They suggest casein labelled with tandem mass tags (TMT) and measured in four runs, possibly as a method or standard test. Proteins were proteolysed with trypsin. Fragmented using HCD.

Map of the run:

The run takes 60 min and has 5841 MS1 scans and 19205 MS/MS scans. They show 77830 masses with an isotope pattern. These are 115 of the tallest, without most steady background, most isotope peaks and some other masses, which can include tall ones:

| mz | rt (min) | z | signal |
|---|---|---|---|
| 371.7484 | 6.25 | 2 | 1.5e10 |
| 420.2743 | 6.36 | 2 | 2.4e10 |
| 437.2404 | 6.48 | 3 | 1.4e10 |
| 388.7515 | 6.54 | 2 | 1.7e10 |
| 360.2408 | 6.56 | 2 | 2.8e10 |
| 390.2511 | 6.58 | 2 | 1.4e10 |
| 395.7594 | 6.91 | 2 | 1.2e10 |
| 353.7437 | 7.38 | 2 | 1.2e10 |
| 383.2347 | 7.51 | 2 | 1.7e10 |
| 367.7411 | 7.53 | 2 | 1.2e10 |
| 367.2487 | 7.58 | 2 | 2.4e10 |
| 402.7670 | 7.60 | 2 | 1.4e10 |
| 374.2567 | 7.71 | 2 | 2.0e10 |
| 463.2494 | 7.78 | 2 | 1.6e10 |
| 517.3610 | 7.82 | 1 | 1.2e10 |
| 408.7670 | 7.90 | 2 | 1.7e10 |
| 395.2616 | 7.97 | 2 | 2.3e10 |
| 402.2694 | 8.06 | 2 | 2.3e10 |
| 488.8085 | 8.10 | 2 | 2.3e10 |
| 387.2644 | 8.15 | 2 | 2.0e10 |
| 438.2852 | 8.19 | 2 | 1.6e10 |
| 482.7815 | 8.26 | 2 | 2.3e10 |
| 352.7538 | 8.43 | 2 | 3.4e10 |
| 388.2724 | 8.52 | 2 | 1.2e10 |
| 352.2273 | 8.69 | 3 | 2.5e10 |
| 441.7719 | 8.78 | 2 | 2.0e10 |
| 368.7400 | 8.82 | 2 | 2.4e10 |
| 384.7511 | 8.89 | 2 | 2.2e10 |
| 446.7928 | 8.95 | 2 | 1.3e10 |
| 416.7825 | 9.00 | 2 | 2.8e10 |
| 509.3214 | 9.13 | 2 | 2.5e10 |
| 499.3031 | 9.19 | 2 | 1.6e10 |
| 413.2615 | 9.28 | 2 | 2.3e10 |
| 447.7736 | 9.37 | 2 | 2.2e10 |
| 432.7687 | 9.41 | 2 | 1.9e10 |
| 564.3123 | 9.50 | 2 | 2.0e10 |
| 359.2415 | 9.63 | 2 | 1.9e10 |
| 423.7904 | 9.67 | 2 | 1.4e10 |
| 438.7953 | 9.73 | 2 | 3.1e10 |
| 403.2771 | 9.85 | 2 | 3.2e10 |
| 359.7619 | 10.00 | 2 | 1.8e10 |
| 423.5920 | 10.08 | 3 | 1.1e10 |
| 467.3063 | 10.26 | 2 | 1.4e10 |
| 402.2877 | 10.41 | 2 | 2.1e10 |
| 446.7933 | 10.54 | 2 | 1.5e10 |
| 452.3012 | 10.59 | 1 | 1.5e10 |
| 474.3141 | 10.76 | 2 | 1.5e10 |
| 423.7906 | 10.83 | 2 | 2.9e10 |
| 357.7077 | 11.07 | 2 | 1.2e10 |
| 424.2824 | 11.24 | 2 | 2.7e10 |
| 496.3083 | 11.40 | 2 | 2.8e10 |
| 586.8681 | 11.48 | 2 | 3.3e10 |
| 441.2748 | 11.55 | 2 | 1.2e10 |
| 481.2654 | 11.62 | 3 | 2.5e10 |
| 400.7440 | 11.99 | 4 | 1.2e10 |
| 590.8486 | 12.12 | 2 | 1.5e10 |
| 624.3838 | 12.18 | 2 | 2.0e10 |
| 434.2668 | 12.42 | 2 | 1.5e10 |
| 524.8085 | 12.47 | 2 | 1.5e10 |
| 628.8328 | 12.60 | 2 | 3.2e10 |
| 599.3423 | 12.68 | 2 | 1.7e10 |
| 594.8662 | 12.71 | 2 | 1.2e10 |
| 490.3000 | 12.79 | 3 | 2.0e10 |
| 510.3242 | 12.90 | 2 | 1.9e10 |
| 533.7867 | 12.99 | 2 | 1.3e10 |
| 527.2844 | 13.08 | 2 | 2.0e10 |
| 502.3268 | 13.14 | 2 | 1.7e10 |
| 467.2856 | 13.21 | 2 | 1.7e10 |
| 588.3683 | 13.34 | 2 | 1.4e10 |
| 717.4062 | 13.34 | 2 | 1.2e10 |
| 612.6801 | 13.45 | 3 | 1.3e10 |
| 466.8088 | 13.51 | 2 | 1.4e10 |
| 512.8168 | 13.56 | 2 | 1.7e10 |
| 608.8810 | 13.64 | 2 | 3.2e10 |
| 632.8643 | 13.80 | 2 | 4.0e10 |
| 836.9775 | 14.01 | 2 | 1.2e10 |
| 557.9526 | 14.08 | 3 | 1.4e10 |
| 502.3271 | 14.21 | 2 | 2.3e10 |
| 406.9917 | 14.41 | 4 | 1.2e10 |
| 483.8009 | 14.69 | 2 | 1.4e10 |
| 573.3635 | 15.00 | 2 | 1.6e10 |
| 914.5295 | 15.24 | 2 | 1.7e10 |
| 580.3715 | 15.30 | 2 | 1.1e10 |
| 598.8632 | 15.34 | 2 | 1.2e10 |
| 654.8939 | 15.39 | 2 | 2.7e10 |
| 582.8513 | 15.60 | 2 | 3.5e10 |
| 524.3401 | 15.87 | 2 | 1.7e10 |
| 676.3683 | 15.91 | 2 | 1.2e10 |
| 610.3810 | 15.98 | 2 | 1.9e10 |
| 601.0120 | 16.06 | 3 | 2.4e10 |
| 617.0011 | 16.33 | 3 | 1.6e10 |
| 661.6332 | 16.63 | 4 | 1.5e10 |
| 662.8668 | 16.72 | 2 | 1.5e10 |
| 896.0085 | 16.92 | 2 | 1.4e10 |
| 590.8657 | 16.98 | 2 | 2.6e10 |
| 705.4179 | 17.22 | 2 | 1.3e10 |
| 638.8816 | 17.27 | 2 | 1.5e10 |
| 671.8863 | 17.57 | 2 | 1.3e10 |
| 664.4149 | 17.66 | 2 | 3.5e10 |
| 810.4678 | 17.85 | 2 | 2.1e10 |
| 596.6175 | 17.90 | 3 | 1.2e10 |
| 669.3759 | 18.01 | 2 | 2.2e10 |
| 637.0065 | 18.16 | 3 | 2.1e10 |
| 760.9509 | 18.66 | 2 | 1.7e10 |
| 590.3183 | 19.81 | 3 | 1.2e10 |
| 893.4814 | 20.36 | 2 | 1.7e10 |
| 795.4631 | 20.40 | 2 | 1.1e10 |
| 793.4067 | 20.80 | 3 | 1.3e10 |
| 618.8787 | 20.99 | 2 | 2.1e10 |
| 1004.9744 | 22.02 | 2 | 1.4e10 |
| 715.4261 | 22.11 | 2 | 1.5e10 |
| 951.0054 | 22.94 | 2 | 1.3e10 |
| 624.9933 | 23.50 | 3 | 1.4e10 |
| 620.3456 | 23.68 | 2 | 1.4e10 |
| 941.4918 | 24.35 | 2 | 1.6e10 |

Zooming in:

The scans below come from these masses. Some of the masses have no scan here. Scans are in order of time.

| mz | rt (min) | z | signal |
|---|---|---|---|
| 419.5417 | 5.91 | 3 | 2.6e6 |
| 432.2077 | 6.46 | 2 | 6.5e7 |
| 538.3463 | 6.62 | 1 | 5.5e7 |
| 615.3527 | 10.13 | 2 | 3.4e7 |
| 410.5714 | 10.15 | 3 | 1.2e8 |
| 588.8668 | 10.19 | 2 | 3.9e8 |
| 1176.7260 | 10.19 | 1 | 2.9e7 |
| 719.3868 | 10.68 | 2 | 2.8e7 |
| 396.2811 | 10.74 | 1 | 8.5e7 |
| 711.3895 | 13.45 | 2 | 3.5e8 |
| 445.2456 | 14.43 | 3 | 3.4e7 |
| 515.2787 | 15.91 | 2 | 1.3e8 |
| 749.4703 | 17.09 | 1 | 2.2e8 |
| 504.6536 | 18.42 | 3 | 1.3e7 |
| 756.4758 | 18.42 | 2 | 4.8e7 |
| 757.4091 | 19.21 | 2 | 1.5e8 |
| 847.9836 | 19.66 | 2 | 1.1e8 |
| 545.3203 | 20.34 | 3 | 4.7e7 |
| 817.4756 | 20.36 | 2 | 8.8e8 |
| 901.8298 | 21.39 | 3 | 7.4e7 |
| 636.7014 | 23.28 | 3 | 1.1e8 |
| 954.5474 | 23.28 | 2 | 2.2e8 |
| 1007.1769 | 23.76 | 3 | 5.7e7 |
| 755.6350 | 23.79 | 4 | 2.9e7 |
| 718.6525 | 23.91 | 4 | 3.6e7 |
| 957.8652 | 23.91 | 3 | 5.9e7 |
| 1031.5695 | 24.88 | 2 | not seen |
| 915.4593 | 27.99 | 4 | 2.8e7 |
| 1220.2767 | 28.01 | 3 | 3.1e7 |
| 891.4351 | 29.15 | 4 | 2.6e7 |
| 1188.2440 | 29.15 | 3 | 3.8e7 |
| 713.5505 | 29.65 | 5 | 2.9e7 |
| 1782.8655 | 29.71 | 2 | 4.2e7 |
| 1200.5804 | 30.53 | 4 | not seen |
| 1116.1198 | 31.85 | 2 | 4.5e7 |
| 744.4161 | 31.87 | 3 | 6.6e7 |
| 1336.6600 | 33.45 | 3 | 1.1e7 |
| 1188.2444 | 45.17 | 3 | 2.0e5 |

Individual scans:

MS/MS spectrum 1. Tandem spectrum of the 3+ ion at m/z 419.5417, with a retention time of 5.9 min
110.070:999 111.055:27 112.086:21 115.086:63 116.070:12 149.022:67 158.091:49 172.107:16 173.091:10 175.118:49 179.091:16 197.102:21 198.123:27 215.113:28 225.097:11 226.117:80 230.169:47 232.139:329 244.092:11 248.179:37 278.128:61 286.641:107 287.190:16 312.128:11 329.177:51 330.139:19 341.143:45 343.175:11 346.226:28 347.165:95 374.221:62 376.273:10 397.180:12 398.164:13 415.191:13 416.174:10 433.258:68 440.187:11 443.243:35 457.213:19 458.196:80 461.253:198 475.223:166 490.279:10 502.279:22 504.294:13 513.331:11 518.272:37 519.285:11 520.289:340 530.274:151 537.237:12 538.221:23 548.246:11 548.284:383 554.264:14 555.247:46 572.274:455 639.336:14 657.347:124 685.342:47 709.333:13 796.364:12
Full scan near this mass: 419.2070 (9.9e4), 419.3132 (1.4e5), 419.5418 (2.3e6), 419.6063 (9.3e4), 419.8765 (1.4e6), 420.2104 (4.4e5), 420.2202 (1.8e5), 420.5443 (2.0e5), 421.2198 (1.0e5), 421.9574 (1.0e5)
Ions assigned: immonium H = 110.070, immonium R-NH3 = 112.086, y1-NH3 = 158.091, y1 = 175.118, internal-SH-CO = 197.102, internal-PQ-CO = 198.123, y2-NH3 = 215.113, internal-SH = 225.097, internal-PQ = 226.117, cleaved tag = 230.169, y2 = 232.139, internal-QD = 244.092, y5-NH3++ = 278.128, y5++ = 286.641, b1 = 287.190, internal-SSH = 312.128, y3-NH3 = 330.139, internal-PQD = 341.143, b5++ = 343.175, a2 = 346.226, y3 = 347.165, b2 = 374.221, internal-PQDG = 398.164, a3 = 433.258, b3-H2O = 443.243, y4-H2O = 457.213, y4-NH3 = 458.196, b3 = 461.253, y4 = 475.223, a4 = 520.289, b4-H2O = 530.274, b4 = 548.284, y5-H2O = 554.264, y5-NH3 = 555.247, y5 = 572.274, a5 = 657.347, b5 = 685.342, y6 = 709.333, y7 = 796.364
Likeliest peptide: [TMT6plex]-GSSSHPQDGR
Certainty: secure
Competing matches: none close

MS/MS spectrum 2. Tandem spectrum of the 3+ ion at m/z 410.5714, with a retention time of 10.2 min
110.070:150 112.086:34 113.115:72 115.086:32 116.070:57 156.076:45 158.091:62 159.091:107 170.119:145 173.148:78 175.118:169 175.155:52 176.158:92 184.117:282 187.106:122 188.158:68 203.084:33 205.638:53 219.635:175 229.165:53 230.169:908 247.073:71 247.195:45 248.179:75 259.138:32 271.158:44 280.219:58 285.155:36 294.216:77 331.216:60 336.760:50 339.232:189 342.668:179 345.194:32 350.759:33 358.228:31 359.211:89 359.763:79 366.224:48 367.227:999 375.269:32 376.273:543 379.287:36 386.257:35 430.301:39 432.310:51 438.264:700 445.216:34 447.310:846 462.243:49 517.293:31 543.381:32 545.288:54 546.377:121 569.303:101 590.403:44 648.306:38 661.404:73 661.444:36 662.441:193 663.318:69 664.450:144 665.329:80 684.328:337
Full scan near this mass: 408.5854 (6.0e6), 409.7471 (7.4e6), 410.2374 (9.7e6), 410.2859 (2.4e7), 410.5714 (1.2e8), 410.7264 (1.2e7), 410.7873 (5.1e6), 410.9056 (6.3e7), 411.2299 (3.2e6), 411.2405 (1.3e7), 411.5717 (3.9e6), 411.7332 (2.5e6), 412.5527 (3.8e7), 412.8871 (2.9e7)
Ions assigned: immonium H = 110.070, b1++ = 184.117, internal-AM = 203.084, b2++ = 219.635, cleaved tag = 230.169, internal-MD = 247.073, b3++ = 285.155, a1 = 339.232, b4++ = 342.668, b1 = 367.227, y1 = 376.273, b2 = 438.264, y2 = 447.310, y3 = 546.377, b3 = 569.303, y4 = 661.404, b4 = 684.328
Likeliest peptide: [TMT6plex]-HAMDVAK[TMT6plex]
Certainty: secure
Competing matches: none close

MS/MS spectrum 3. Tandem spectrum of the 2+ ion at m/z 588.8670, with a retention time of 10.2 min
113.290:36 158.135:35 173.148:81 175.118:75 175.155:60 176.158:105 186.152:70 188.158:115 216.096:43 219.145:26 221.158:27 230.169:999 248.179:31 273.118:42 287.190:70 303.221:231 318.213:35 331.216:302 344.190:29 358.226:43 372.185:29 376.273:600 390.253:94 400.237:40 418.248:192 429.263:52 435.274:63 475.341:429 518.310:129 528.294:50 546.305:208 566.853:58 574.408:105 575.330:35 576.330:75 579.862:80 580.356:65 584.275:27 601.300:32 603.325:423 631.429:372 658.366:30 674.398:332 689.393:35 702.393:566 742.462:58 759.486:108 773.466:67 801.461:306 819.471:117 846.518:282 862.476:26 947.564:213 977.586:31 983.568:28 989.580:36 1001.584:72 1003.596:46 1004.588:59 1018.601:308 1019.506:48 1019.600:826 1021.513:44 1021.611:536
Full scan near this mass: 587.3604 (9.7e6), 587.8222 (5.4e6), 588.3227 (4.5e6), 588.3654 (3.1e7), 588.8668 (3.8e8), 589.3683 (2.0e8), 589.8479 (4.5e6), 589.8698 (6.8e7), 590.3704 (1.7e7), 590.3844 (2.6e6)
Ions assigned: internal-SQ = 216.096, cleaved tag = 230.169, internal-SQG = 273.118, a1 = 303.221, b1 = 331.216, internal-SQGV = 372.185, y1 = 376.273, a2 = 390.253, b2-H2O = 400.237, b2 = 418.248, y2 = 475.341, a3 = 518.310, b3-H2O = 528.294, b3 = 546.305, y3 = 574.408, a4 = 575.330, parent-H2O++ = 579.862, parent-NH3++ = 580.356, b4 = 603.325, y4 = 631.429, a5 = 674.398, b5 = 702.393, y5-NH3 = 742.462, y5 = 759.486, a6 = 773.466, b6 = 801.461, y6 = 846.518
Likeliest peptide: [TMT6plex]-TSQGVVK[TMT6plex]
Certainty: secure
Competing matches: none close

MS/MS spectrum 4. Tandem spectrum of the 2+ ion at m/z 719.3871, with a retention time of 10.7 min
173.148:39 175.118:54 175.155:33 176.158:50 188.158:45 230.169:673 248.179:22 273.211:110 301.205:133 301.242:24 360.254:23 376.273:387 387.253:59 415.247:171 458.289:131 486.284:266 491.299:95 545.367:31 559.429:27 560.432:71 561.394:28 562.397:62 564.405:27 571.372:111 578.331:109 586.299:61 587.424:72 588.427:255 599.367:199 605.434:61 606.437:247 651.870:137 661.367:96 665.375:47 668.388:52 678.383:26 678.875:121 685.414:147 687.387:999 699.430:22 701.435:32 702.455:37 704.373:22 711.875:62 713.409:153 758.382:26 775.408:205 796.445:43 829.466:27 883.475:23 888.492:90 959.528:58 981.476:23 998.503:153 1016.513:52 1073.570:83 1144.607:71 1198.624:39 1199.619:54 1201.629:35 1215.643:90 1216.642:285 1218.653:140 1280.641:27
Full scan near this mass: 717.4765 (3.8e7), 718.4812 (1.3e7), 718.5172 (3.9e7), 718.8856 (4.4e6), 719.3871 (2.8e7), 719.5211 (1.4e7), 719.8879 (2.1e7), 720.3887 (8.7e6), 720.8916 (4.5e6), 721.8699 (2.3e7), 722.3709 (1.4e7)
Ions assigned: cleaved tag = 230.169, a1 = 273.211, b1 = 301.205, y1 = 376.273, a2 = 387.253, b2 = 415.247, a3 = 458.289, b3 = 486.284, y2 = 491.299, a4 = 571.372, y3 = 578.331, b4 = 599.367, y4-CH4SO = 661.367, a5 = 685.414, parent-CH4SO++ = 687.387, b5 = 713.409, y5-CH4SO = 775.408, b6-CH4SO = 796.445, b7-CH4SO = 883.475, y6-CH4SO = 888.492, y7-CH4SO = 959.528, b8-CH4SO = 998.503, y8-CH4SO = 1073.570
Likeliest peptide: [TMT6plex]-ANAINM[Oxidation]SDK[TMT6plex]
Certainty: secure
Competing matches: none close

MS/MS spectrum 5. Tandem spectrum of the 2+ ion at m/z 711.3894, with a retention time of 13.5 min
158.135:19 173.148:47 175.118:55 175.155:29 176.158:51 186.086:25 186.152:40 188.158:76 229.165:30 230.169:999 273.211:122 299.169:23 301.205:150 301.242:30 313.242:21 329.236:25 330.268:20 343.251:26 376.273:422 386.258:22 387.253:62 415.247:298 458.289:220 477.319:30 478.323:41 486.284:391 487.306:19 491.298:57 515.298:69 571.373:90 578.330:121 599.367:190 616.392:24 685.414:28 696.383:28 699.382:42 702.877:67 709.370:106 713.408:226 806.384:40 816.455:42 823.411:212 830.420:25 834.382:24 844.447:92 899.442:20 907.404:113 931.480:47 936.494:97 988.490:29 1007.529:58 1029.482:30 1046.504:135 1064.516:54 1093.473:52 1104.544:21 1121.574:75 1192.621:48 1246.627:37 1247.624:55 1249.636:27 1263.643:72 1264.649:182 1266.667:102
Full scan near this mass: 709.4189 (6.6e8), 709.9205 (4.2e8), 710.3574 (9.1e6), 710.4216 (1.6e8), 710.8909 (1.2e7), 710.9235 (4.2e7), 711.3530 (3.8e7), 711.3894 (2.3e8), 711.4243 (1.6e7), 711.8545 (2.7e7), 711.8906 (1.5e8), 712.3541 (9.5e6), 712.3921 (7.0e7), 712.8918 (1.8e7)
Relative to scan 4, this peptide measures about 16.00 Da lighter. The peaks in common include scan 4's b1, b2, b3, b4, b5, y1, y2 and y3.
Ions assigned: internal-NA = 186.086, cleaved tag = 230.169, a1 = 273.211, internal-NAI = 299.169, b1 = 301.205, y1 = 376.273, a2 = 387.253, b2 = 415.247, a3 = 458.289, b3 = 486.284, y2 = 491.298, a4 = 571.373, y3 = 578.330, b4 = 599.367, a5 = 685.414, b5-NH3 = 696.383, parent-NH3++ = 702.877, y4 = 709.370, b5 = 713.408, y5-NH3 = 806.384, a6 = 816.455, y5 = 823.411, b6 = 844.447, b7 = 931.480, y6 = 936.494, y7 = 1007.529, b8-NH3 = 1029.482, b8 = 1046.504, y8-NH3 = 1104.544, y8 = 1121.574
Likeliest peptide: [TMT6plex]-ANAINMSDK[TMT6plex]
Certainty: secure
Competing matches: none close

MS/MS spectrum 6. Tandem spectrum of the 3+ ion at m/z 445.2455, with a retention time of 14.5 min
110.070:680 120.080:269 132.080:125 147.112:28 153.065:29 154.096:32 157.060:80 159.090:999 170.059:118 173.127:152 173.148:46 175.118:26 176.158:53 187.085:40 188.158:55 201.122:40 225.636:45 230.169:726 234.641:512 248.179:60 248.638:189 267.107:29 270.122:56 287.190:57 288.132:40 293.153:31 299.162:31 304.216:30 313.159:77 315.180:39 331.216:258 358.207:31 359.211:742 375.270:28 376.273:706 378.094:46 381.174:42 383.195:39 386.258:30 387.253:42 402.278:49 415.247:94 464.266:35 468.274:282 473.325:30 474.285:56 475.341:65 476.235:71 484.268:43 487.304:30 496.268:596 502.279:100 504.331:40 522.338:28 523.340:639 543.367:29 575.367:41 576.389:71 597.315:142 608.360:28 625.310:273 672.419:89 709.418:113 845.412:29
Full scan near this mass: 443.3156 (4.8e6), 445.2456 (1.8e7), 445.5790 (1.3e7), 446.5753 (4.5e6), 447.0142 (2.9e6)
Ions assigned: no ion series assigned
Likeliest peptide: no confident match

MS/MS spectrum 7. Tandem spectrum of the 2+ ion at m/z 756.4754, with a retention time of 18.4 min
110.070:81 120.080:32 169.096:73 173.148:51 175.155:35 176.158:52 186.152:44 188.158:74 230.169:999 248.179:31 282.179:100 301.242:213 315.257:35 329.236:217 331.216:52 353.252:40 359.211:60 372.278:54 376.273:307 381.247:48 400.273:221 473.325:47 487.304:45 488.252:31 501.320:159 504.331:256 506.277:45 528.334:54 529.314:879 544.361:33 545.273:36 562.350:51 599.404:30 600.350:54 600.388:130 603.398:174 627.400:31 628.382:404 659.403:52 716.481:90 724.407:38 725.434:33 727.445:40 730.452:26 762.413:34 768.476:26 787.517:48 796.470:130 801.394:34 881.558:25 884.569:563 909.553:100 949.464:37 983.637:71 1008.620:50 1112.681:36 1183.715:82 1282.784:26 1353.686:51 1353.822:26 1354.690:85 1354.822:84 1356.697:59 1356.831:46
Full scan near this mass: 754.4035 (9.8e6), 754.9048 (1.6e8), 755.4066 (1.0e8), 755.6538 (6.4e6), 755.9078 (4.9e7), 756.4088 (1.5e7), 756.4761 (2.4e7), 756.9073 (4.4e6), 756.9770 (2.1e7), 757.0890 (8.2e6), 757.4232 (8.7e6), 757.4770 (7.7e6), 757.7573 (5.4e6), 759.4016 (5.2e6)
Ions assigned: internal-PA = 169.096, cleaved tag = 230.169, internal-PAL = 282.179, a1 = 301.242, b1 = 329.236, a2 = 372.278, y1 = 376.273, internal-VPAL = 381.247, b2 = 400.273, y2-NH3 = 487.304, a3 = 501.320, y2 = 504.331, b3 = 529.314, a4 = 600.388, y3 = 603.398, b4 = 628.382, y4 = 716.481, b5 = 725.434, a6 = 768.476, y5 = 787.517, b6 = 796.470, a7 = 881.558, y6 = 884.569, b7 = 909.553, y7 = 983.637, b8 = 1008.620, y8 = 1112.681, y9 = 1183.715
Likeliest peptide: [TMT6plex]-VAEVPALVQK[TMT6plex]
Certainty: secure
Competing matches: none close

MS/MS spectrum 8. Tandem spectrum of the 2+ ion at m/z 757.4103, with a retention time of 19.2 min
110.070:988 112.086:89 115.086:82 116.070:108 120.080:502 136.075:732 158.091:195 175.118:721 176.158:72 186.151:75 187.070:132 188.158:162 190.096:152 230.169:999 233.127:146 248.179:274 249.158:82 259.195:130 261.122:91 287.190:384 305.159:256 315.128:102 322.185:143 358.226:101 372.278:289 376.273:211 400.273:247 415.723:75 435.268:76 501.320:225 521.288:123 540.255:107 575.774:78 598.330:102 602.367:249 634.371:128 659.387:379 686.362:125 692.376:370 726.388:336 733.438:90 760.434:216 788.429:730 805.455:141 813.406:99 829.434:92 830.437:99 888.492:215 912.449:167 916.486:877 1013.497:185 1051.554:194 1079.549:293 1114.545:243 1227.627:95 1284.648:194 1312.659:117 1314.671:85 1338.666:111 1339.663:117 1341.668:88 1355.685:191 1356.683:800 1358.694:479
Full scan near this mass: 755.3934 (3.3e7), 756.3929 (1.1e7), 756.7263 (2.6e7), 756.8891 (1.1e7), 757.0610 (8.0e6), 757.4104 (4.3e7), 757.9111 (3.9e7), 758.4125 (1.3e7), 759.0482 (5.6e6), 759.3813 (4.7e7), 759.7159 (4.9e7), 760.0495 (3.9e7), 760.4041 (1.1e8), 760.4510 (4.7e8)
Ions assigned: immonium R-NH3 = 112.086, immonium F = 120.080, immonium Y = 136.075, y1-NH3 = 158.091, y1 = 175.118, internal-GE = 187.070, cleaved tag = 230.169, a1 = 259.195, b1 = 287.190, y2-NH3 = 305.159, internal-GEQ = 315.128, y2 = 322.185, a2 = 372.278, b2 = 400.273, y3 = 435.268, b3 = 501.320, y4 = 598.330, b4 = 602.367, b5 = 659.387, y5 = 726.388, a6 = 760.434, b6 = 788.429, a7 = 888.492, y7 = 912.449, b7 = 916.486, y8 = 1013.497, a8 = 1051.554, b8 = 1079.549, y9 = 1114.545, y10 = 1227.627
Likeliest peptide: [TMT6plex]-GLTTGEQYIFR
Certainty: secure
Competing matches: none close

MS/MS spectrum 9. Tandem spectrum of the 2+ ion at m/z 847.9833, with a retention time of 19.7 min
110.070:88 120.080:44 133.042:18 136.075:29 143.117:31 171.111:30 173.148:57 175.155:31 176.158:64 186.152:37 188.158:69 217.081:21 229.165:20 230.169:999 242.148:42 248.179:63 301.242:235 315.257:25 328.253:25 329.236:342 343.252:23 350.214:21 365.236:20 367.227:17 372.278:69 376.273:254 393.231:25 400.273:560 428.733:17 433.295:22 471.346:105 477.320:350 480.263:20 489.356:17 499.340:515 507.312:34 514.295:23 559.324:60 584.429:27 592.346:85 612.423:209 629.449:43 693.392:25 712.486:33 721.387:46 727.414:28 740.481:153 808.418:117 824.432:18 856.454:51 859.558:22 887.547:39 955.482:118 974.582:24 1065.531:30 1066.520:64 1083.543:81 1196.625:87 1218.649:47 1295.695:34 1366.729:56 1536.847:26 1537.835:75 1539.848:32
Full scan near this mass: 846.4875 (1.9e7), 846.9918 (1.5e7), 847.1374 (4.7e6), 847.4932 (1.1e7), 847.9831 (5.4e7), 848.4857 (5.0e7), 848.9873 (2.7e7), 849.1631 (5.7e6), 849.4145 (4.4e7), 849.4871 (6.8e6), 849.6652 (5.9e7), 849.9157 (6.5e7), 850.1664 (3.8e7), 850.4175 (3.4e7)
Ions assigned: immonium F = 120.080, internal-AV-CO = 143.117, internal-AV = 171.111, internal-SE = 217.081, cleaved tag = 230.169, internal-IQ = 242.148, a1 = 301.242, b1 = 329.236, a2 = 372.278, y1 = 376.273, b2 = 400.273, a3 = 471.346, y2 = 477.320, b3 = 499.340, a4 = 584.429, y3 = 592.346, b4 = 612.423, a5 = 712.486, y4 = 721.387, b5 = 740.481, y5 = 808.418, a6 = 859.558, b6 = 887.547, y6 = 955.482, b7 = 974.582, y7-H2O = 1065.531, y7-NH3 = 1066.520, y7 = 1083.543, y8 = 1196.625, b9 = 1218.649, y9 = 1295.695, y10 = 1366.729
Likeliest peptide: [TMT6plex]-VAVIQFSEDTK[TMT6plex]
Certainty: secure
Competing matches: none close

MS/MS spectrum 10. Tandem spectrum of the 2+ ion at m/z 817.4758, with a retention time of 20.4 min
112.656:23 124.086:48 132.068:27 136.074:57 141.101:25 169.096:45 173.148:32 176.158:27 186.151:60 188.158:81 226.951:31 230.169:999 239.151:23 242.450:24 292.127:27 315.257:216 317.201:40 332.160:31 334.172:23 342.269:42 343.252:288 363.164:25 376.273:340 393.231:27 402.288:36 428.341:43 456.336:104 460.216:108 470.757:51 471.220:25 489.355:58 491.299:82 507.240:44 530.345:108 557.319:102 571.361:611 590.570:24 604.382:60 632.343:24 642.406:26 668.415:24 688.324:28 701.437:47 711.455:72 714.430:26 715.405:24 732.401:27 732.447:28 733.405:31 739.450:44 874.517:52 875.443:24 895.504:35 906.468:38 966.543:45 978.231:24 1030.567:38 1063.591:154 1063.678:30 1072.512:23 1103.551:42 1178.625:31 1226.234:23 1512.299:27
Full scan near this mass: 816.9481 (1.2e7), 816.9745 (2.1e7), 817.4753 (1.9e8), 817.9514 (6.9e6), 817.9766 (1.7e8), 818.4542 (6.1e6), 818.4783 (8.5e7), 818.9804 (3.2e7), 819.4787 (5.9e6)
Ions assigned: immonium Y = 136.074, internal-PA-CO = 141.101, internal-PA = 169.096, cleaved tag = 230.169, internal-YQ = 292.127, a1 = 315.257, internal-PAY = 332.160, b1 = 343.252, internal-AYQ = 363.164, y1 = 376.273, a2 = 428.341, b2 = 456.336, internal-PAYQ = 460.216, y2 = 491.299, b3 = 571.361, y3 = 604.382, b4 = 668.415, internal-PAYQID = 688.324, a5 = 711.455, y4-H2O = 714.430, y4 = 732.447, b5 = 739.450, y5 = 895.504, y6 = 966.543, b7 = 1030.567, y7 = 1063.591, y8 = 1178.625
Likeliest peptide: [TMT6plex]-ILDPAYQIDK[TMT6plex]
Certainty: secure
Competing matches: none close

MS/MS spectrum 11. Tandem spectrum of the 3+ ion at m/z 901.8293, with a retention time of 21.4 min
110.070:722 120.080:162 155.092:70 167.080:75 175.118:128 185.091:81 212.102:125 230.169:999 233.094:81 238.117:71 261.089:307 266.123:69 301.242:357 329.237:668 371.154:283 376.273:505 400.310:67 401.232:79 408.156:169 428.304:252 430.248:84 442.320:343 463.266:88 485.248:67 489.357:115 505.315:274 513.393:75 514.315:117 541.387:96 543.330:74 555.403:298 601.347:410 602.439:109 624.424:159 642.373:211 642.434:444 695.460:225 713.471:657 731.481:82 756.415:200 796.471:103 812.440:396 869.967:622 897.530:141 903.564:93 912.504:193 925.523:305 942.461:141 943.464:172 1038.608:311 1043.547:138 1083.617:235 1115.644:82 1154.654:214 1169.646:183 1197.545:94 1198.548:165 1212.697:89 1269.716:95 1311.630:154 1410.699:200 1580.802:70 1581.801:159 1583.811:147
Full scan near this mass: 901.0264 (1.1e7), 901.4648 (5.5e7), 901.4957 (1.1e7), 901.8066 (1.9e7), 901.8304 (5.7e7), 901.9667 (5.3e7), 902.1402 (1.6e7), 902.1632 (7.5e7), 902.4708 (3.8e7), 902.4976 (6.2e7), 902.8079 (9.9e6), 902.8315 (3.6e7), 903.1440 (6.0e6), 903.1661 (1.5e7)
Ions assigned: immonium H = 110.070, cleaved tag = 230.169, y1 = 376.273, b2 = 401.232, y2 = 489.357, b3 = 514.315, b4 = 601.347, y3 = 602.439, y4-H2O = 713.471, y4 = 731.481, b6 = 812.440, a7 = 897.530, y6 = 903.564, b7 = 925.523, b8 = 1038.608, y8 = 1115.644, b9 = 1169.646, y9 = 1212.697, y10 = 1269.716
Likeliest peptide: [TMT6plex]-GNLSPNLLMHQGPPDTAELIK[TMT6plex]
Certainty: secure
Competing matches: none close

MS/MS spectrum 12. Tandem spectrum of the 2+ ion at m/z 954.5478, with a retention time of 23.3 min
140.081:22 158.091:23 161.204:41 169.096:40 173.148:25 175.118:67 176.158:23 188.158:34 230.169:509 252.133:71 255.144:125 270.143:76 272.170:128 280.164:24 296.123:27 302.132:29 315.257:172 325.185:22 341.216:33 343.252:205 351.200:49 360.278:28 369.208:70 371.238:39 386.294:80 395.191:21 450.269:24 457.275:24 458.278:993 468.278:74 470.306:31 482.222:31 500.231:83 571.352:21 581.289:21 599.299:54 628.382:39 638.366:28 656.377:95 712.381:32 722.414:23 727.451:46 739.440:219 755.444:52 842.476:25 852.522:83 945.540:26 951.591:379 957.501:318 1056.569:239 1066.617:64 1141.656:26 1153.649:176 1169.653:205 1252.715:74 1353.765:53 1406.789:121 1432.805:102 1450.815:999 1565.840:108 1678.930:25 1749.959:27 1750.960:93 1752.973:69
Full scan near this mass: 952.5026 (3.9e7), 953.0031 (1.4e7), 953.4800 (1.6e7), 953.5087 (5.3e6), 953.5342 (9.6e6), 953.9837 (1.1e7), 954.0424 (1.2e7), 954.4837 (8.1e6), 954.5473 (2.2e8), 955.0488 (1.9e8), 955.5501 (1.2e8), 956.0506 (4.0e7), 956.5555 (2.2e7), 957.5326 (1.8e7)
Ions assigned: y1-NH3 = 158.091, internal-PA = 169.096, y1 = 175.118, cleaved tag = 230.169, internal-PAT-H2O = 252.133, y2-NH3 = 255.144, internal-PAT = 270.143, y2 = 272.170, internal-VSD = 302.132, a1 = 315.257, b1 = 343.252, internal-PATV = 369.208, y3 = 371.238, b2 = 458.278, internal-PATVV = 468.278, y4 = 470.306, internal-PTVSD = 500.231, y5 = 571.352, internal-PTVSDV = 599.299, a4 = 628.382, b4-H2O = 638.366, b4 = 656.377, y7-NH3 = 722.414, a5 = 727.451, y7 = 739.440, b5 = 755.444, b6 = 842.476, y8 = 852.522, parent-H2O++ = 945.540, y9 = 951.591, b7 = 957.501, b8 = 1056.569, y10 = 1066.617, a9 = 1141.656, y11 = 1153.649, b9 = 1169.653, y12 = 1252.715, y13 = 1353.765, y14-H2O = 1432.805, y14 = 1450.815, y15 = 1565.840
Likeliest peptide: [TMT6plex]-LDPTVSDVIPATVVPR
Certainty: secure
Competing matches: none close

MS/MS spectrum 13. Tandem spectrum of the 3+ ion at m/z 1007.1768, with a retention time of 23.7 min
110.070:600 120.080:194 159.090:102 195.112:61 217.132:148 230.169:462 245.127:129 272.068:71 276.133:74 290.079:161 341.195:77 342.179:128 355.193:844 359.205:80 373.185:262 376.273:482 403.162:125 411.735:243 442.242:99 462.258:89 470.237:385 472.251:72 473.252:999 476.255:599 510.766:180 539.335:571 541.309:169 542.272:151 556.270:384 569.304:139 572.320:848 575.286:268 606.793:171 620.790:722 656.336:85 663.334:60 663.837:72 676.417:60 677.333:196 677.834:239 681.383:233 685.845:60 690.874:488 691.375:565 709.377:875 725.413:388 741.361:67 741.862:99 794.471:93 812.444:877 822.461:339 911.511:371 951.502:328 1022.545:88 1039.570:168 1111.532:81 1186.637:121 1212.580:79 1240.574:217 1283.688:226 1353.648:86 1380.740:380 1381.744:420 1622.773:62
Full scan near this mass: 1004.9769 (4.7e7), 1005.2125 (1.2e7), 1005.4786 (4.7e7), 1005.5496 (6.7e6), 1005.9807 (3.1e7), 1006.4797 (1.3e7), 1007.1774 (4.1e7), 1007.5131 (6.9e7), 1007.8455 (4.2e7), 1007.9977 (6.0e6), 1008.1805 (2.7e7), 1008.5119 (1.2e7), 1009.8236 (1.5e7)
Ions assigned: immonium H = 110.070, immonium F = 120.080, immonium W = 159.090, internal-PP = 195.112, internal-PF-CO = 217.132, cleaved tag = 230.169, internal-PF = 245.127, internal-EC[Carbamidomethyl]-H2O = 272.068, internal-FQ = 276.133, internal-EC[Carbamidomethyl] = 290.079, internal-PPF = 342.179, b5++ = 355.193, internal-PFQ = 373.185, y1 = 376.273, internal-LEC[Carbamidomethyl] = 403.162, b6++ = 411.735, internal-PPFQ = 470.237, internal-PFQV = 472.251, b3 = 473.252, b7++ = 476.255, y2 = 539.335, b8++ = 556.270, internal-PPFQV = 569.304, b4 = 572.320, b9++ = 620.790, internal-PPFQVS = 656.336, b10++ = 677.333, b10++ 13C = 677.834, a5 = 681.383, y9++ = 690.874, y9++ 13C = 691.375, b5 = 709.377, y3 = 725.413, b11++ = 741.361, b11++ 13C = 741.862, a6 = 794.471, y4 = 812.444, b6 = 822.461, y5 = 911.511, b7 = 951.502, y6-NH3 = 1022.545, y6 = 1039.570, b8 = 1111.532, y7 = 1186.637, a9 = 1212.580, b9 = 1240.574, y8 = 1283.688, b10 = 1353.648, y9 = 1380.740, y9 13C = 1381.744
Likeliest peptide: [TMT6plex]-GADVHLEC[Carbamidomethyl]ELQGTPPFQVSWYK[TMT6plex]
Certainty: secure
Competing matches: none close

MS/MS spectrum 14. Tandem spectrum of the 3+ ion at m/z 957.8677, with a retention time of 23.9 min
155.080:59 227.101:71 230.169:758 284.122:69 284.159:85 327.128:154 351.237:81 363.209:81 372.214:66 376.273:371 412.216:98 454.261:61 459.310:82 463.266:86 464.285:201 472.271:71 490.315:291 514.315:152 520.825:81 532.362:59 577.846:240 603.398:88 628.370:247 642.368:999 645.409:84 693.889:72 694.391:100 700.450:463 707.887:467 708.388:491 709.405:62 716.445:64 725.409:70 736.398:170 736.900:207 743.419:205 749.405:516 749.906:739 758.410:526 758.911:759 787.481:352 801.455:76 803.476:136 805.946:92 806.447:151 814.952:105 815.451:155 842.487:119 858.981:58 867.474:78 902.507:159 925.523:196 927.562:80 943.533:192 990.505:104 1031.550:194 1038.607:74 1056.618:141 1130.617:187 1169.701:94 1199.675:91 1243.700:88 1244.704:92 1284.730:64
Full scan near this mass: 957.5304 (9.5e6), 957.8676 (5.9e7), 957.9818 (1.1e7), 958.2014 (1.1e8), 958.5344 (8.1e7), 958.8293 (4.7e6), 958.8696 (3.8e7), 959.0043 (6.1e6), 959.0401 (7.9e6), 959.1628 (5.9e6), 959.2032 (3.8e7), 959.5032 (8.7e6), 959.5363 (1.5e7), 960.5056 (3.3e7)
Ions assigned: internal-PE = 227.101, cleaved tag = 230.169, b2++ = 351.237, y1 = 376.273, internal-SPLN = 412.216, b4++ = 464.285, y2 = 490.315, b5++ = 520.825, b6++ = 577.846, y3 = 603.398, b7++ = 642.368, y4 = 700.450, b8++ = 707.887, b8++ 13C = 708.388, b9-H2O++ = 749.405, b9-H2O++ 13C = 749.906, b9++ = 758.410, b9++ 13C = 758.911, y5 = 787.481, b10-H2O++ = 805.946, b10-H2O++ 13C = 806.447, b10++ = 814.952, b10++ 13C = 815.451, y6 = 902.507, b4 = 927.562, y7 = 1031.550, y8 = 1130.617, y9 = 1243.700, y9 13C = 1244.704
Likeliest peptide: [TMT6plex]-NK[TMT6plex]PEINEMTIIVEDSPLNK[TMT6plex]
Certainty: secure
Competing matches: none close

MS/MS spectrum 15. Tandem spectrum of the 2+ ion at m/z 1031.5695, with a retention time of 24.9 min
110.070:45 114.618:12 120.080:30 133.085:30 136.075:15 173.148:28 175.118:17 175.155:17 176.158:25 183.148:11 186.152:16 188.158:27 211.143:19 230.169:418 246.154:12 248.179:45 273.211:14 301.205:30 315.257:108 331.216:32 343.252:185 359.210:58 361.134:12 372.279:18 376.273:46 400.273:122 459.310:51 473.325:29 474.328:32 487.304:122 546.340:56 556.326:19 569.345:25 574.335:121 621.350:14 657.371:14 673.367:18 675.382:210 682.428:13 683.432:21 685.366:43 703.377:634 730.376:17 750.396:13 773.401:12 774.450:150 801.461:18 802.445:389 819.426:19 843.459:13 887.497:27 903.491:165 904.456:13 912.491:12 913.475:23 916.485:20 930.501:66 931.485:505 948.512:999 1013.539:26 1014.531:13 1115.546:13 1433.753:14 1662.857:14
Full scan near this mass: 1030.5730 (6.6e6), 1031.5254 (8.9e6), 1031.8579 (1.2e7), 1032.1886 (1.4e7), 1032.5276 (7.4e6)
Ions assigned: immonium F = 120.080, y1 = 175.118, cleaved tag = 230.169, y2 = 246.154, a1 = 273.211, b1 = 301.205, a2 = 372.279, b2 = 400.273, a3 = 473.325, y7 = 819.426, b7 = 916.485, y13 = 1433.753, y15 = 1662.857
Likeliest peptide: [TMT6plex]-AVTQSAEITIPVTFEAR
Certainty: probable
Competing matches: none close

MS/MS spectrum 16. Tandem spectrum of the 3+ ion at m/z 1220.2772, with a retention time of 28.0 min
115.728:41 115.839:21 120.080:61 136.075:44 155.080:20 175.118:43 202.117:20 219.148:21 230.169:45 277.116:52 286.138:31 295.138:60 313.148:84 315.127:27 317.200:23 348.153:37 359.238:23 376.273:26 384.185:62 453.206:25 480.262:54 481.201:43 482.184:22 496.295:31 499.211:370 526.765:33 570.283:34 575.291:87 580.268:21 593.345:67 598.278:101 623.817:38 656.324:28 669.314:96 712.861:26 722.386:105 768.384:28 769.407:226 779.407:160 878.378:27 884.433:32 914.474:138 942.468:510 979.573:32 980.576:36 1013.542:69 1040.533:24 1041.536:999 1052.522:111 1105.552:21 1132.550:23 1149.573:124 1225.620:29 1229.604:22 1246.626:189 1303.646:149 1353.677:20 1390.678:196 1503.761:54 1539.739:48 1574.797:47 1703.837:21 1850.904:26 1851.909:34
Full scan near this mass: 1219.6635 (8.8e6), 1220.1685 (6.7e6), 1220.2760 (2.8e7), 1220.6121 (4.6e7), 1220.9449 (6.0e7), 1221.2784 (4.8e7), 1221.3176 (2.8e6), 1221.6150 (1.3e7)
Ions assigned: immonium F = 120.080, immonium Y = 136.075, internal-GP = 155.080, y1 = 175.118, cleaved tag = 230.169, internal-FE = 277.116, internal-ADV = 286.138, internal-PSQ-H2O = 295.138, internal-PSQ = 313.148, internal-QAD = 315.127, b1 = 317.200, internal-FEA = 348.153, y3 = 359.238, internal-PSQA = 384.185, b2 = 480.262, y4 = 496.295, internal-PSQAD = 499.211, y9++ = 526.765, y10++ = 575.291, b3 = 593.345, internal-PSQADV = 598.278, y11++ = 623.817, y5 = 656.324, b4 = 722.386, y6 = 769.407, b5 = 779.407, y7 = 884.433, a6 = 914.474, b6 = 942.468, a7 = 1013.542, b7 = 1041.536, y9 = 1052.522, y10-NH3 = 1132.550, y10 = 1149.573, b9 = 1225.620, y11-NH3 = 1229.604, y11 = 1246.626, y12 = 1303.646, b10 = 1353.677, y13 = 1390.678, y14 = 1503.761, b12 = 1539.739, y15 = 1574.797, y16 = 1703.837, y17 = 1850.904, y17 13C = 1851.909
Likeliest peptide: [TMT6plex]-SYIEGYVPSQADVAVFEAISGPPPADLC[Carbamidomethyl]HALR
Certainty: secure
Competing matches: none close

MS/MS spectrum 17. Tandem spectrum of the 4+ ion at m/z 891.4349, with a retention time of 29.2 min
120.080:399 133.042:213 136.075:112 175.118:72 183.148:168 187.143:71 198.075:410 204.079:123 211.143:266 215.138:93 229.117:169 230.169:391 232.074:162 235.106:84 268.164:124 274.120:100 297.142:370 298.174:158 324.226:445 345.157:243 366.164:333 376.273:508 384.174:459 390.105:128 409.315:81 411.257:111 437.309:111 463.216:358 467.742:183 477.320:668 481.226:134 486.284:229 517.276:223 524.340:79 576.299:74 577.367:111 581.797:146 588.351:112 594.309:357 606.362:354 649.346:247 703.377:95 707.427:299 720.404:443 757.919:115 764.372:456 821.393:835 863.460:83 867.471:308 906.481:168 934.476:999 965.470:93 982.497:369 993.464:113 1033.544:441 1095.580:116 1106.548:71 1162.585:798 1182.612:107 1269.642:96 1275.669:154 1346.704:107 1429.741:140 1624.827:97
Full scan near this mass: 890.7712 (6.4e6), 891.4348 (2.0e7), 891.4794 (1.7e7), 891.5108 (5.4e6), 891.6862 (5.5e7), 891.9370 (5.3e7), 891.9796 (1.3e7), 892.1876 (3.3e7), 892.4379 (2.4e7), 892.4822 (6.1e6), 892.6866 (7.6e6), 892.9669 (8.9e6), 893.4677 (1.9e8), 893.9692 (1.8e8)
Ions assigned: immonium F = 120.080, immonium C(cam) = 133.042, immonium Y = 136.075, internal-TI-CO = 187.143, internal-C[Carbamidomethyl]A-CO = 204.079, internal-TI = 215.138, internal-VE = 229.117, cleaved tag = 230.169, internal-C[Carbamidomethyl]A = 232.074, internal-IC[Carbamidomethyl] = 274.120, internal-IC[Carbamidomethyl]A = 345.157, y1 = 376.273, internal-C[Carbamidomethyl]ND = 390.105, internal-SLDF = 463.216, y2 = 477.320, b3 = 486.284, y3-H2O = 588.351, y3 = 606.362, b4 = 649.346, y4-NH3 = 703.377, y4 = 720.404, b5 = 764.372, b6 = 821.393, y5 = 867.471, a7 = 906.481, b7 = 934.476, y6-NH3 = 965.470, y6 = 982.497, b8 = 1033.544, y7 = 1095.580, b9 = 1162.585, y8 = 1182.612, y9 = 1269.642, b10 = 1275.669, b11 = 1346.704, b12-H2O = 1429.741
Likeliest peptide: [TMT6plex]-AGQYDGLVELATIC[Carbamidomethyl]ALC[Carbamidomethyl]NDSSLDFNETK[TMT6plex]
Certainty: secure
Competing matches: none close

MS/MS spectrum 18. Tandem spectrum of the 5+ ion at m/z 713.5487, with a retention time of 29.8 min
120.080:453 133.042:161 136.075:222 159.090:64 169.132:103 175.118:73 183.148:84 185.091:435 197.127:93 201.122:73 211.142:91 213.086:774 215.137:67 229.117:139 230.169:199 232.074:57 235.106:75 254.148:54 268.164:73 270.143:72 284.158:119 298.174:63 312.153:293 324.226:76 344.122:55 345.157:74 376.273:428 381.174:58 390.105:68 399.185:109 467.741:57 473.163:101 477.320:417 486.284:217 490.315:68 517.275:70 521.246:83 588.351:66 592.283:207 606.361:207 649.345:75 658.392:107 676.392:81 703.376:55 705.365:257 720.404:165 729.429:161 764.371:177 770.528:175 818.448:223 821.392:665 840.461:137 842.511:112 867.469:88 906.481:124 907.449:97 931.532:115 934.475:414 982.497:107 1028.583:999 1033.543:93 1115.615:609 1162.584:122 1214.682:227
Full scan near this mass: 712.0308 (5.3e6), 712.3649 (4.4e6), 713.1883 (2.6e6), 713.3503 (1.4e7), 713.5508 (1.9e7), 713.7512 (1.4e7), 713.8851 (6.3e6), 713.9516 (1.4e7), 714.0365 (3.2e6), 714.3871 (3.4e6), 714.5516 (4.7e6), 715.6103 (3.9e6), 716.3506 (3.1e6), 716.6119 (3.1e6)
Ions assigned: immonium F = 120.080, immonium C(cam) = 133.042, immonium Y = 136.075, cleaved tag = 230.169, internal-IC[Carbamidomethyl]A = 345.157, y1 = 376.273, internal-C[Carbamidomethyl]ND = 390.105, y2 = 477.320, b3 = 486.284, y3-H2O = 588.351, y3 = 606.361, b4 = 649.345, y4-NH3 = 703.376, y4 = 720.404, b5 = 764.371, b6 = 821.392, y5 = 867.469, a7 = 906.481, b7 = 934.475, y6 = 982.497, b8 = 1033.543, b9 = 1162.584
Likeliest peptide: [TMT6plex]-AGQYDGLVELATIC[Carbamidomethyl]ALC[Carbamidomethyl]NDSSLDFNETK[TMT6plex] as its M+1 isotope
Certainty: favoured
Competing matches: [TMT6plex]-AGQYDGLVELATIC[Carbamidomethyl]ALC[Carbamidomethyl]N[Deamidated]DSSLDFNETK[TMT6plex] (outside chance)
The extra dalton could be deamidation or an isotope peak.

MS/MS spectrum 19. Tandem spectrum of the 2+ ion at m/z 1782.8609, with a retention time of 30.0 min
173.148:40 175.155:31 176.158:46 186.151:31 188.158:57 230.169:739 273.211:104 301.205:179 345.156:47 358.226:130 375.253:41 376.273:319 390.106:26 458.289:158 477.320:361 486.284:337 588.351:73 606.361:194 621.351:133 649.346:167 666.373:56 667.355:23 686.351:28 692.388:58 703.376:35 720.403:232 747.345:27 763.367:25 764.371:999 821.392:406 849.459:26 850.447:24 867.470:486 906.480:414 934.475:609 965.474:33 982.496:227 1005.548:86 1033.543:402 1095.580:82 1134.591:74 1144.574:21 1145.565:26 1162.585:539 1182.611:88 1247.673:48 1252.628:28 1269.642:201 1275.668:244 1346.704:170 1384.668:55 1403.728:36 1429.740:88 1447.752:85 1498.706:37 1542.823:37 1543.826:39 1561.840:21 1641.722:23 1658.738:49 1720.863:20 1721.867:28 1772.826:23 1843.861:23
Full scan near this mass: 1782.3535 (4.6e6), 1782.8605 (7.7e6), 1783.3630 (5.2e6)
Ions assigned: cleaved tag = 230.169, a1 = 273.211, b1 = 301.205, internal-IC[Carbamidomethyl]A = 345.156, b2 = 358.226, y1 = 376.273, internal-C[Carbamidomethyl]ND = 390.106, a3 = 458.289, y2 = 477.320, b3 = 486.284, y3-H2O = 588.351, y3 = 606.361, a4 = 621.351, b4 = 649.346, y4-NH3 = 703.376, y4 = 720.403, b5-NH3 = 747.345, b5 = 764.371, b6 = 821.392, y5-H2O = 849.459, y5-NH3 = 850.447, y5 = 867.470, a7 = 906.480, b7 = 934.475, y6-NH3 = 965.474, y6 = 982.496, a8 = 1005.548, b8 = 1033.543, y7 = 1095.580, a9 = 1134.591, b9-H2O = 1144.574, b9-NH3 = 1145.565, b9 = 1162.585, y8 = 1182.611, a10 = 1247.673, y9 = 1269.642, b10 = 1275.668, b11 = 1346.704, y10 = 1384.668, b12-H2O = 1429.740, b12 = 1447.752, y11 = 1498.706, b13-H2O = 1542.823, b13-H2O 13C = 1543.826, y12-NH3 = 1641.722, y12 = 1658.738, b14 = 1720.863, b14 13C = 1721.867
Likeliest peptide: [TMT6plex]-AGQYDGLVELATIC[Carbamidomethyl]ALC[Carbamidomethyl]NDSSLDFNETK[TMT6plex] as its M+2 isotope
Certainty: probable
Competing matches: none close

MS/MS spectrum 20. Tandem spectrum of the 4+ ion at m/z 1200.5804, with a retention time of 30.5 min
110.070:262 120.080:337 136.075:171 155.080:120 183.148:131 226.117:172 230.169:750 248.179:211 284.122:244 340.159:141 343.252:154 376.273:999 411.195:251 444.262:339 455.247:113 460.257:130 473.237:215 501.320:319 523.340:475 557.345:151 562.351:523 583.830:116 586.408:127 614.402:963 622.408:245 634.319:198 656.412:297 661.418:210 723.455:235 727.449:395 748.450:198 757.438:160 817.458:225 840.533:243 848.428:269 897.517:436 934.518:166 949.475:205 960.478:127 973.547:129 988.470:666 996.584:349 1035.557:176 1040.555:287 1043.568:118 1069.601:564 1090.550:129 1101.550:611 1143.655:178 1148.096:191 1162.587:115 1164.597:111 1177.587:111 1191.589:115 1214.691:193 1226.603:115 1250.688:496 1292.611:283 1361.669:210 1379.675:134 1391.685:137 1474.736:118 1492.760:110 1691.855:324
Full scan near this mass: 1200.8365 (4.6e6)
Ions assigned: immonium F = 120.080, cleaved tag = 230.169, internal-PGE = 284.122, internal-PQN = 340.159, y1 = 376.273, internal-PQNA = 411.195, b3 = 501.320, y2 = 562.351, a4 = 586.408, b4 = 614.402, y3 = 661.418, y4 = 748.450, b7 = 897.517, y6 = 934.518, b8 = 996.584, y7 = 1035.557, b9 = 1143.655, y8 = 1164.597, b10 = 1214.691, y23++ = 1379.675, y13 = 1691.855
Likeliest peptide: [TMT6plex]-GTLLPGEVFAM[Oxidation]C[Carbamidomethyl]GNC[Carbamidomethyl]DALGNWSPQNAVPLTESETGESVWK[TMT6plex] as its M+3 isotope
Certainty: uncertain
Competing matches: [TMT6plex]-GTLLPGEVFAMC[Carbamidomethyl]GNC[Carbamidomethyl]DALGNWSP[Oxidation]QNAVPLTESETGESVWK[TMT6plex] as its M+3 isotope (outside chance); [TMT6plex]-GTLLPGEVFAM[Oxidation]C[Carbamidomethyl]GNC[Carbamidomethyl]DALGNWSPQN[Deamidated]AVPLTESETGESVWK[TMT6plex] as its M+2 isotope (outside chance); [TMT6plex]-GTLLPGEVFAMC[Carbamidomethyl]GNC[Carbamidomethyl]DALGNW[Oxidation]SPQNAVPLTESETGESVWK[TMT6plex] as its M+3 isotope (outside chance)

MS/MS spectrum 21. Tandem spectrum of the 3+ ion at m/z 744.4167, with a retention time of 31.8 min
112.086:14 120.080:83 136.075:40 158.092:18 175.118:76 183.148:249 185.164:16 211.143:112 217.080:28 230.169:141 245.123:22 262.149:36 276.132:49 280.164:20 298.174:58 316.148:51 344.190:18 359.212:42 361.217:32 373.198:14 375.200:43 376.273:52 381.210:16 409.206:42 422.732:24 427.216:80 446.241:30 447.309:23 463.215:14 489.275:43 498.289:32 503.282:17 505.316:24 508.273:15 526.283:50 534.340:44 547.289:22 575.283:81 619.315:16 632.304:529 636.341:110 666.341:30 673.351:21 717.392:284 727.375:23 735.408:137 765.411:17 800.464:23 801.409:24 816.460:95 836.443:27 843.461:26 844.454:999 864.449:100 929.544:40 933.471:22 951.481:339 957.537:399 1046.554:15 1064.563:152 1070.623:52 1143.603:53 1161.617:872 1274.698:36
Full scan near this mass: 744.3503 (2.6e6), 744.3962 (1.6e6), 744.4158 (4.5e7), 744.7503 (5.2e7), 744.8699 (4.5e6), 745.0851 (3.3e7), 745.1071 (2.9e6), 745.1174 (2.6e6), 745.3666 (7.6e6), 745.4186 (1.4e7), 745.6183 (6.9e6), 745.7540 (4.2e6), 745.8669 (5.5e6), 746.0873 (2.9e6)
Ions assigned: immonium R-NH3 = 112.086, immonium F = 120.080, y1-NH3 = 158.092, y1 = 175.118, internal-IP-CO = 183.148, internal-IP = 211.143, internal-SE = 217.080, cleaved tag = 230.169, y2-NH3 = 245.123, y2 = 262.149, internal-FQ = 276.132, internal-PLS-H2O = 280.164, internal-PLS = 298.174, internal-SEV = 316.148, y3-NH3 = 344.190, b1 = 359.212, y3 = 361.217, internal-VFQ = 375.200, internal-PLSE = 427.216, b2 = 446.241, internal-SEVF = 463.215, y4 = 489.275, internal-PLSEV = 526.283, a3 = 547.289, b3 = 575.283, y5-NH3 = 619.315, b4 = 632.304, y5 = 636.341, internal-PLSEVF = 673.351, y6-H2O = 717.392, b5-H2O = 727.375, y6 = 735.408, y14++ = 800.464, a6 = 816.460, b6 = 844.454, y7 = 864.449, a7 = 929.544, y8-H2O = 933.471, y8 = 951.481, b7 = 957.537, y9-H2O = 1046.554, y9 = 1064.563, b8 = 1070.623, y10-H2O = 1143.603, y10 = 1161.617, y11 = 1274.698
Likeliest peptide: [TMT6plex]-ESEGIVLIPLSEVFQVSR
Certainty: secure
Competing matches: none close

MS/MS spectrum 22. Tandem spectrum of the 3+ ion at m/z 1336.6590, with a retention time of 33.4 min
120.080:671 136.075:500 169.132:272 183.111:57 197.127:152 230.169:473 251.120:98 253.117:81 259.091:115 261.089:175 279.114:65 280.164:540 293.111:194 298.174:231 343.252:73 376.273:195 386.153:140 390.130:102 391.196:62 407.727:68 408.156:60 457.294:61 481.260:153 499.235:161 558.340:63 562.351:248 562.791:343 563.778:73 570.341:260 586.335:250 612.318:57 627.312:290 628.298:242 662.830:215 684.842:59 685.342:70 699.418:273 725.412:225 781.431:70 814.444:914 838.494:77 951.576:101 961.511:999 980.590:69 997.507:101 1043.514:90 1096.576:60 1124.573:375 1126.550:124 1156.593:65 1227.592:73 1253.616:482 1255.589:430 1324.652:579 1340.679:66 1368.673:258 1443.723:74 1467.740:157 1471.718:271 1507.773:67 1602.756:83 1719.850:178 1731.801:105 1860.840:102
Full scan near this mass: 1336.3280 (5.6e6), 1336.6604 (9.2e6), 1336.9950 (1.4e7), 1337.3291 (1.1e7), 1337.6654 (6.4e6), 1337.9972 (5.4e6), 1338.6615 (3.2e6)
Ions assigned: immonium F = 120.080, cleaved tag = 230.169, y1 = 376.273, b3 = 558.340, b12 = 1602.756, b13 = 1731.801, b14 = 1860.840
Likeliest peptide: [TMT6plex]-QLSSQAHDEFETEEK[TMT6plex]GQQEEM[Oxidation]LPLDQEK[TMT6plex] as its M+1 isotope
Certainty: uncertain
Competing matches: [TMT6plex]-QLSSQAHDEFETEEK[TMT6plex]GQQEEMLP[Oxidation]LDQEK[TMT6plex] as its M+1 isotope (outside chance)
Positional isomers that this scan does not fully resolve.

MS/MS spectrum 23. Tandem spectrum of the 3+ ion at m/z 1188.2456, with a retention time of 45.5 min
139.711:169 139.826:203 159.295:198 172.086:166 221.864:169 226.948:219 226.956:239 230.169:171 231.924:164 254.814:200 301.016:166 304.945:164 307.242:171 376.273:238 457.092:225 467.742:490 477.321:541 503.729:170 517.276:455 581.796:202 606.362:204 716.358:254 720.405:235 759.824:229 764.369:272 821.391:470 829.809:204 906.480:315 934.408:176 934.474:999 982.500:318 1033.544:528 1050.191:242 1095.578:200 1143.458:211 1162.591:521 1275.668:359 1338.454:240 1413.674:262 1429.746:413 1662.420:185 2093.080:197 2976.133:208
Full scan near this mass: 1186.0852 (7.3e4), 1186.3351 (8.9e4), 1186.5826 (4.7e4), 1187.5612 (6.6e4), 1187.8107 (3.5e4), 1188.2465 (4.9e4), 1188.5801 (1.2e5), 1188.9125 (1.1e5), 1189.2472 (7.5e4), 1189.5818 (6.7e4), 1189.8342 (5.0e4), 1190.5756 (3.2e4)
Same neutral mass as scan 17, at another charge, but 16 min later. Recurring here: that scan's b9, b10, y1, y2, y3, y4, y6 and y7.
Ions assigned: cleaved tag = 230.169, y1 = 376.273, y2 = 477.321, y3 = 606.362, y4 = 720.405, b5 = 764.369, b6 = 821.391, a7 = 906.480, b7 = 934.474, y6 = 982.500, b8 = 1033.544, y7 = 1095.578, b9 = 1162.591, b10 = 1275.668, b12-H2O = 1429.746
Likeliest peptide: [TMT6plex]-AGQYDGLVELATIC[Carbamidomethyl]ALC[Carbamidomethyl]NDSSLDFNETK[TMT6plex]
Certainty: probable
Competing matches: none close

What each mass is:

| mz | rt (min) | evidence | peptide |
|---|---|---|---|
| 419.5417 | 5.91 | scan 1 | [TMT6plex]-GSSSHPQDGR |
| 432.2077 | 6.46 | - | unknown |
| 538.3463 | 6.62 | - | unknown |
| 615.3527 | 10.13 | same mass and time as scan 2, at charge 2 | [TMT6plex]-HAMDVAK[TMT6plex] |
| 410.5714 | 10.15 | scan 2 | [TMT6plex]-HAMDVAK[TMT6plex] |
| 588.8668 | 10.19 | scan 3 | [TMT6plex]-TSQGVVK[TMT6plex] |
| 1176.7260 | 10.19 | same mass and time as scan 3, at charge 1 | [TMT6plex]-TSQGVVK[TMT6plex] |
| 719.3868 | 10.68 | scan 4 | [TMT6plex]-ANAINM[Oxidation]SDK[TMT6plex] |
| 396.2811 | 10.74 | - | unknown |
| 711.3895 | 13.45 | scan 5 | [TMT6plex]-ANAINMSDK[TMT6plex] |
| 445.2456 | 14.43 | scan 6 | unknown |
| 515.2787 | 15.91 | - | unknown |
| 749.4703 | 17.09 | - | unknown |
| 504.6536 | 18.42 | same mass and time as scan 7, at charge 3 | [TMT6plex]-VAEVPALVQK[TMT6plex] |
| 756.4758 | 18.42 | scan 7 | [TMT6plex]-VAEVPALVQK[TMT6plex] |
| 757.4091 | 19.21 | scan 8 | [TMT6plex]-GLTTGEQYIFR |
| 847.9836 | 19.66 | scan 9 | [TMT6plex]-VAVIQFSEDTK[TMT6plex] |
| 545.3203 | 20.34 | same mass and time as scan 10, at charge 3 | [TMT6plex]-ILDPAYQIDK[TMT6plex] |
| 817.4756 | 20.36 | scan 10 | [TMT6plex]-ILDPAYQIDK[TMT6plex] |
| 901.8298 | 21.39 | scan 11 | [TMT6plex]-GNLSPNLLMHQGPPDTAELIK[TMT6plex] |
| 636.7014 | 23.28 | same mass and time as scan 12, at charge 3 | [TMT6plex]-LDPTVSDVIPATVVPR |
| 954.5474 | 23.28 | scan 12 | [TMT6plex]-LDPTVSDVIPATVVPR |
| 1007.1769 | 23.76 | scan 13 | [TMT6plex]-GADVHLEC[Carbamidomethyl]ELQGTPPFQVSWYK[TMT6plex] |
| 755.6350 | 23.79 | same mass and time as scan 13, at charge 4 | [TMT6plex]-GADVHLEC[Carbamidomethyl]ELQGTPPFQVSWYK[TMT6plex] |
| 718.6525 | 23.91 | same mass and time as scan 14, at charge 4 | [TMT6plex]-NK[TMT6plex]PEINEMTIIVEDSPLNK[TMT6plex] |
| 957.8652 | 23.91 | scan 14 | [TMT6plex]-NK[TMT6plex]PEINEMTIIVEDSPLNK[TMT6plex] |
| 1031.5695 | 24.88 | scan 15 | [TMT6plex]-AVTQSAEITIPVTFEAR |
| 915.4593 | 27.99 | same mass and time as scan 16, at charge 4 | [TMT6plex]-SYIEGYVPSQADVAVFEAISGPPPADLC[Carbamidomethyl]HALR |
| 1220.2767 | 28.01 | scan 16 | [TMT6plex]-SYIEGYVPSQADVAVFEAISGPPPADLC[Carbamidomethyl]HALR |
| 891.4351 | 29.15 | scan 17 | [TMT6plex]-AGQYDGLVELATIC[Carbamidomethyl]ALC[Carbamidomethyl]NDSSLDFNETK[TMT6plex] |
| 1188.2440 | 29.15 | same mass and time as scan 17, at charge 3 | [TMT6plex]-AGQYDGLVELATIC[Carbamidomethyl]ALC[Carbamidomethyl]NDSSLDFNETK[TMT6plex] |
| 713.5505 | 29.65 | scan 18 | [TMT6plex]-AGQYDGLVELATIC[Carbamidomethyl]ALC[Carbamidomethyl]NDSSLDFNETK[TMT6plex] as its M+1 isotope (uncertain) |
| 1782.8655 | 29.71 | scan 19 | [TMT6plex]-AGQYDGLVELATIC[Carbamidomethyl]ALC[Carbamidomethyl]NDSSLDFNETK[TMT6plex] as its M+2 isotope |
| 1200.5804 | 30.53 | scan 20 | [TMT6plex]-GTLLPGEVFAM[Oxidation]C[Carbamidomethyl]GNC[Carbamidomethyl]DALGNWSPQNAVPLTESETGESVWK[TMT6plex] as its M+3 isotope (uncertain) |
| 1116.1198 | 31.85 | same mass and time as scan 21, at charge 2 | [TMT6plex]-ESEGIVLIPLSEVFQVSR |
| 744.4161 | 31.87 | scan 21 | [TMT6plex]-ESEGIVLIPLSEVFQVSR |
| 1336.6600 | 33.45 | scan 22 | [TMT6plex]-QLSSQAHDEFETEEK[TMT6plex]GQQEEM[Oxidation]LPLDQEK[TMT6plex] as its M+1 isotope (only a guess) |
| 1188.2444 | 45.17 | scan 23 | [TMT6plex]-AGQYDGLVELATIC[Carbamidomethyl]ALC[Carbamidomethyl]NDSSLDFNETK[TMT6plex] |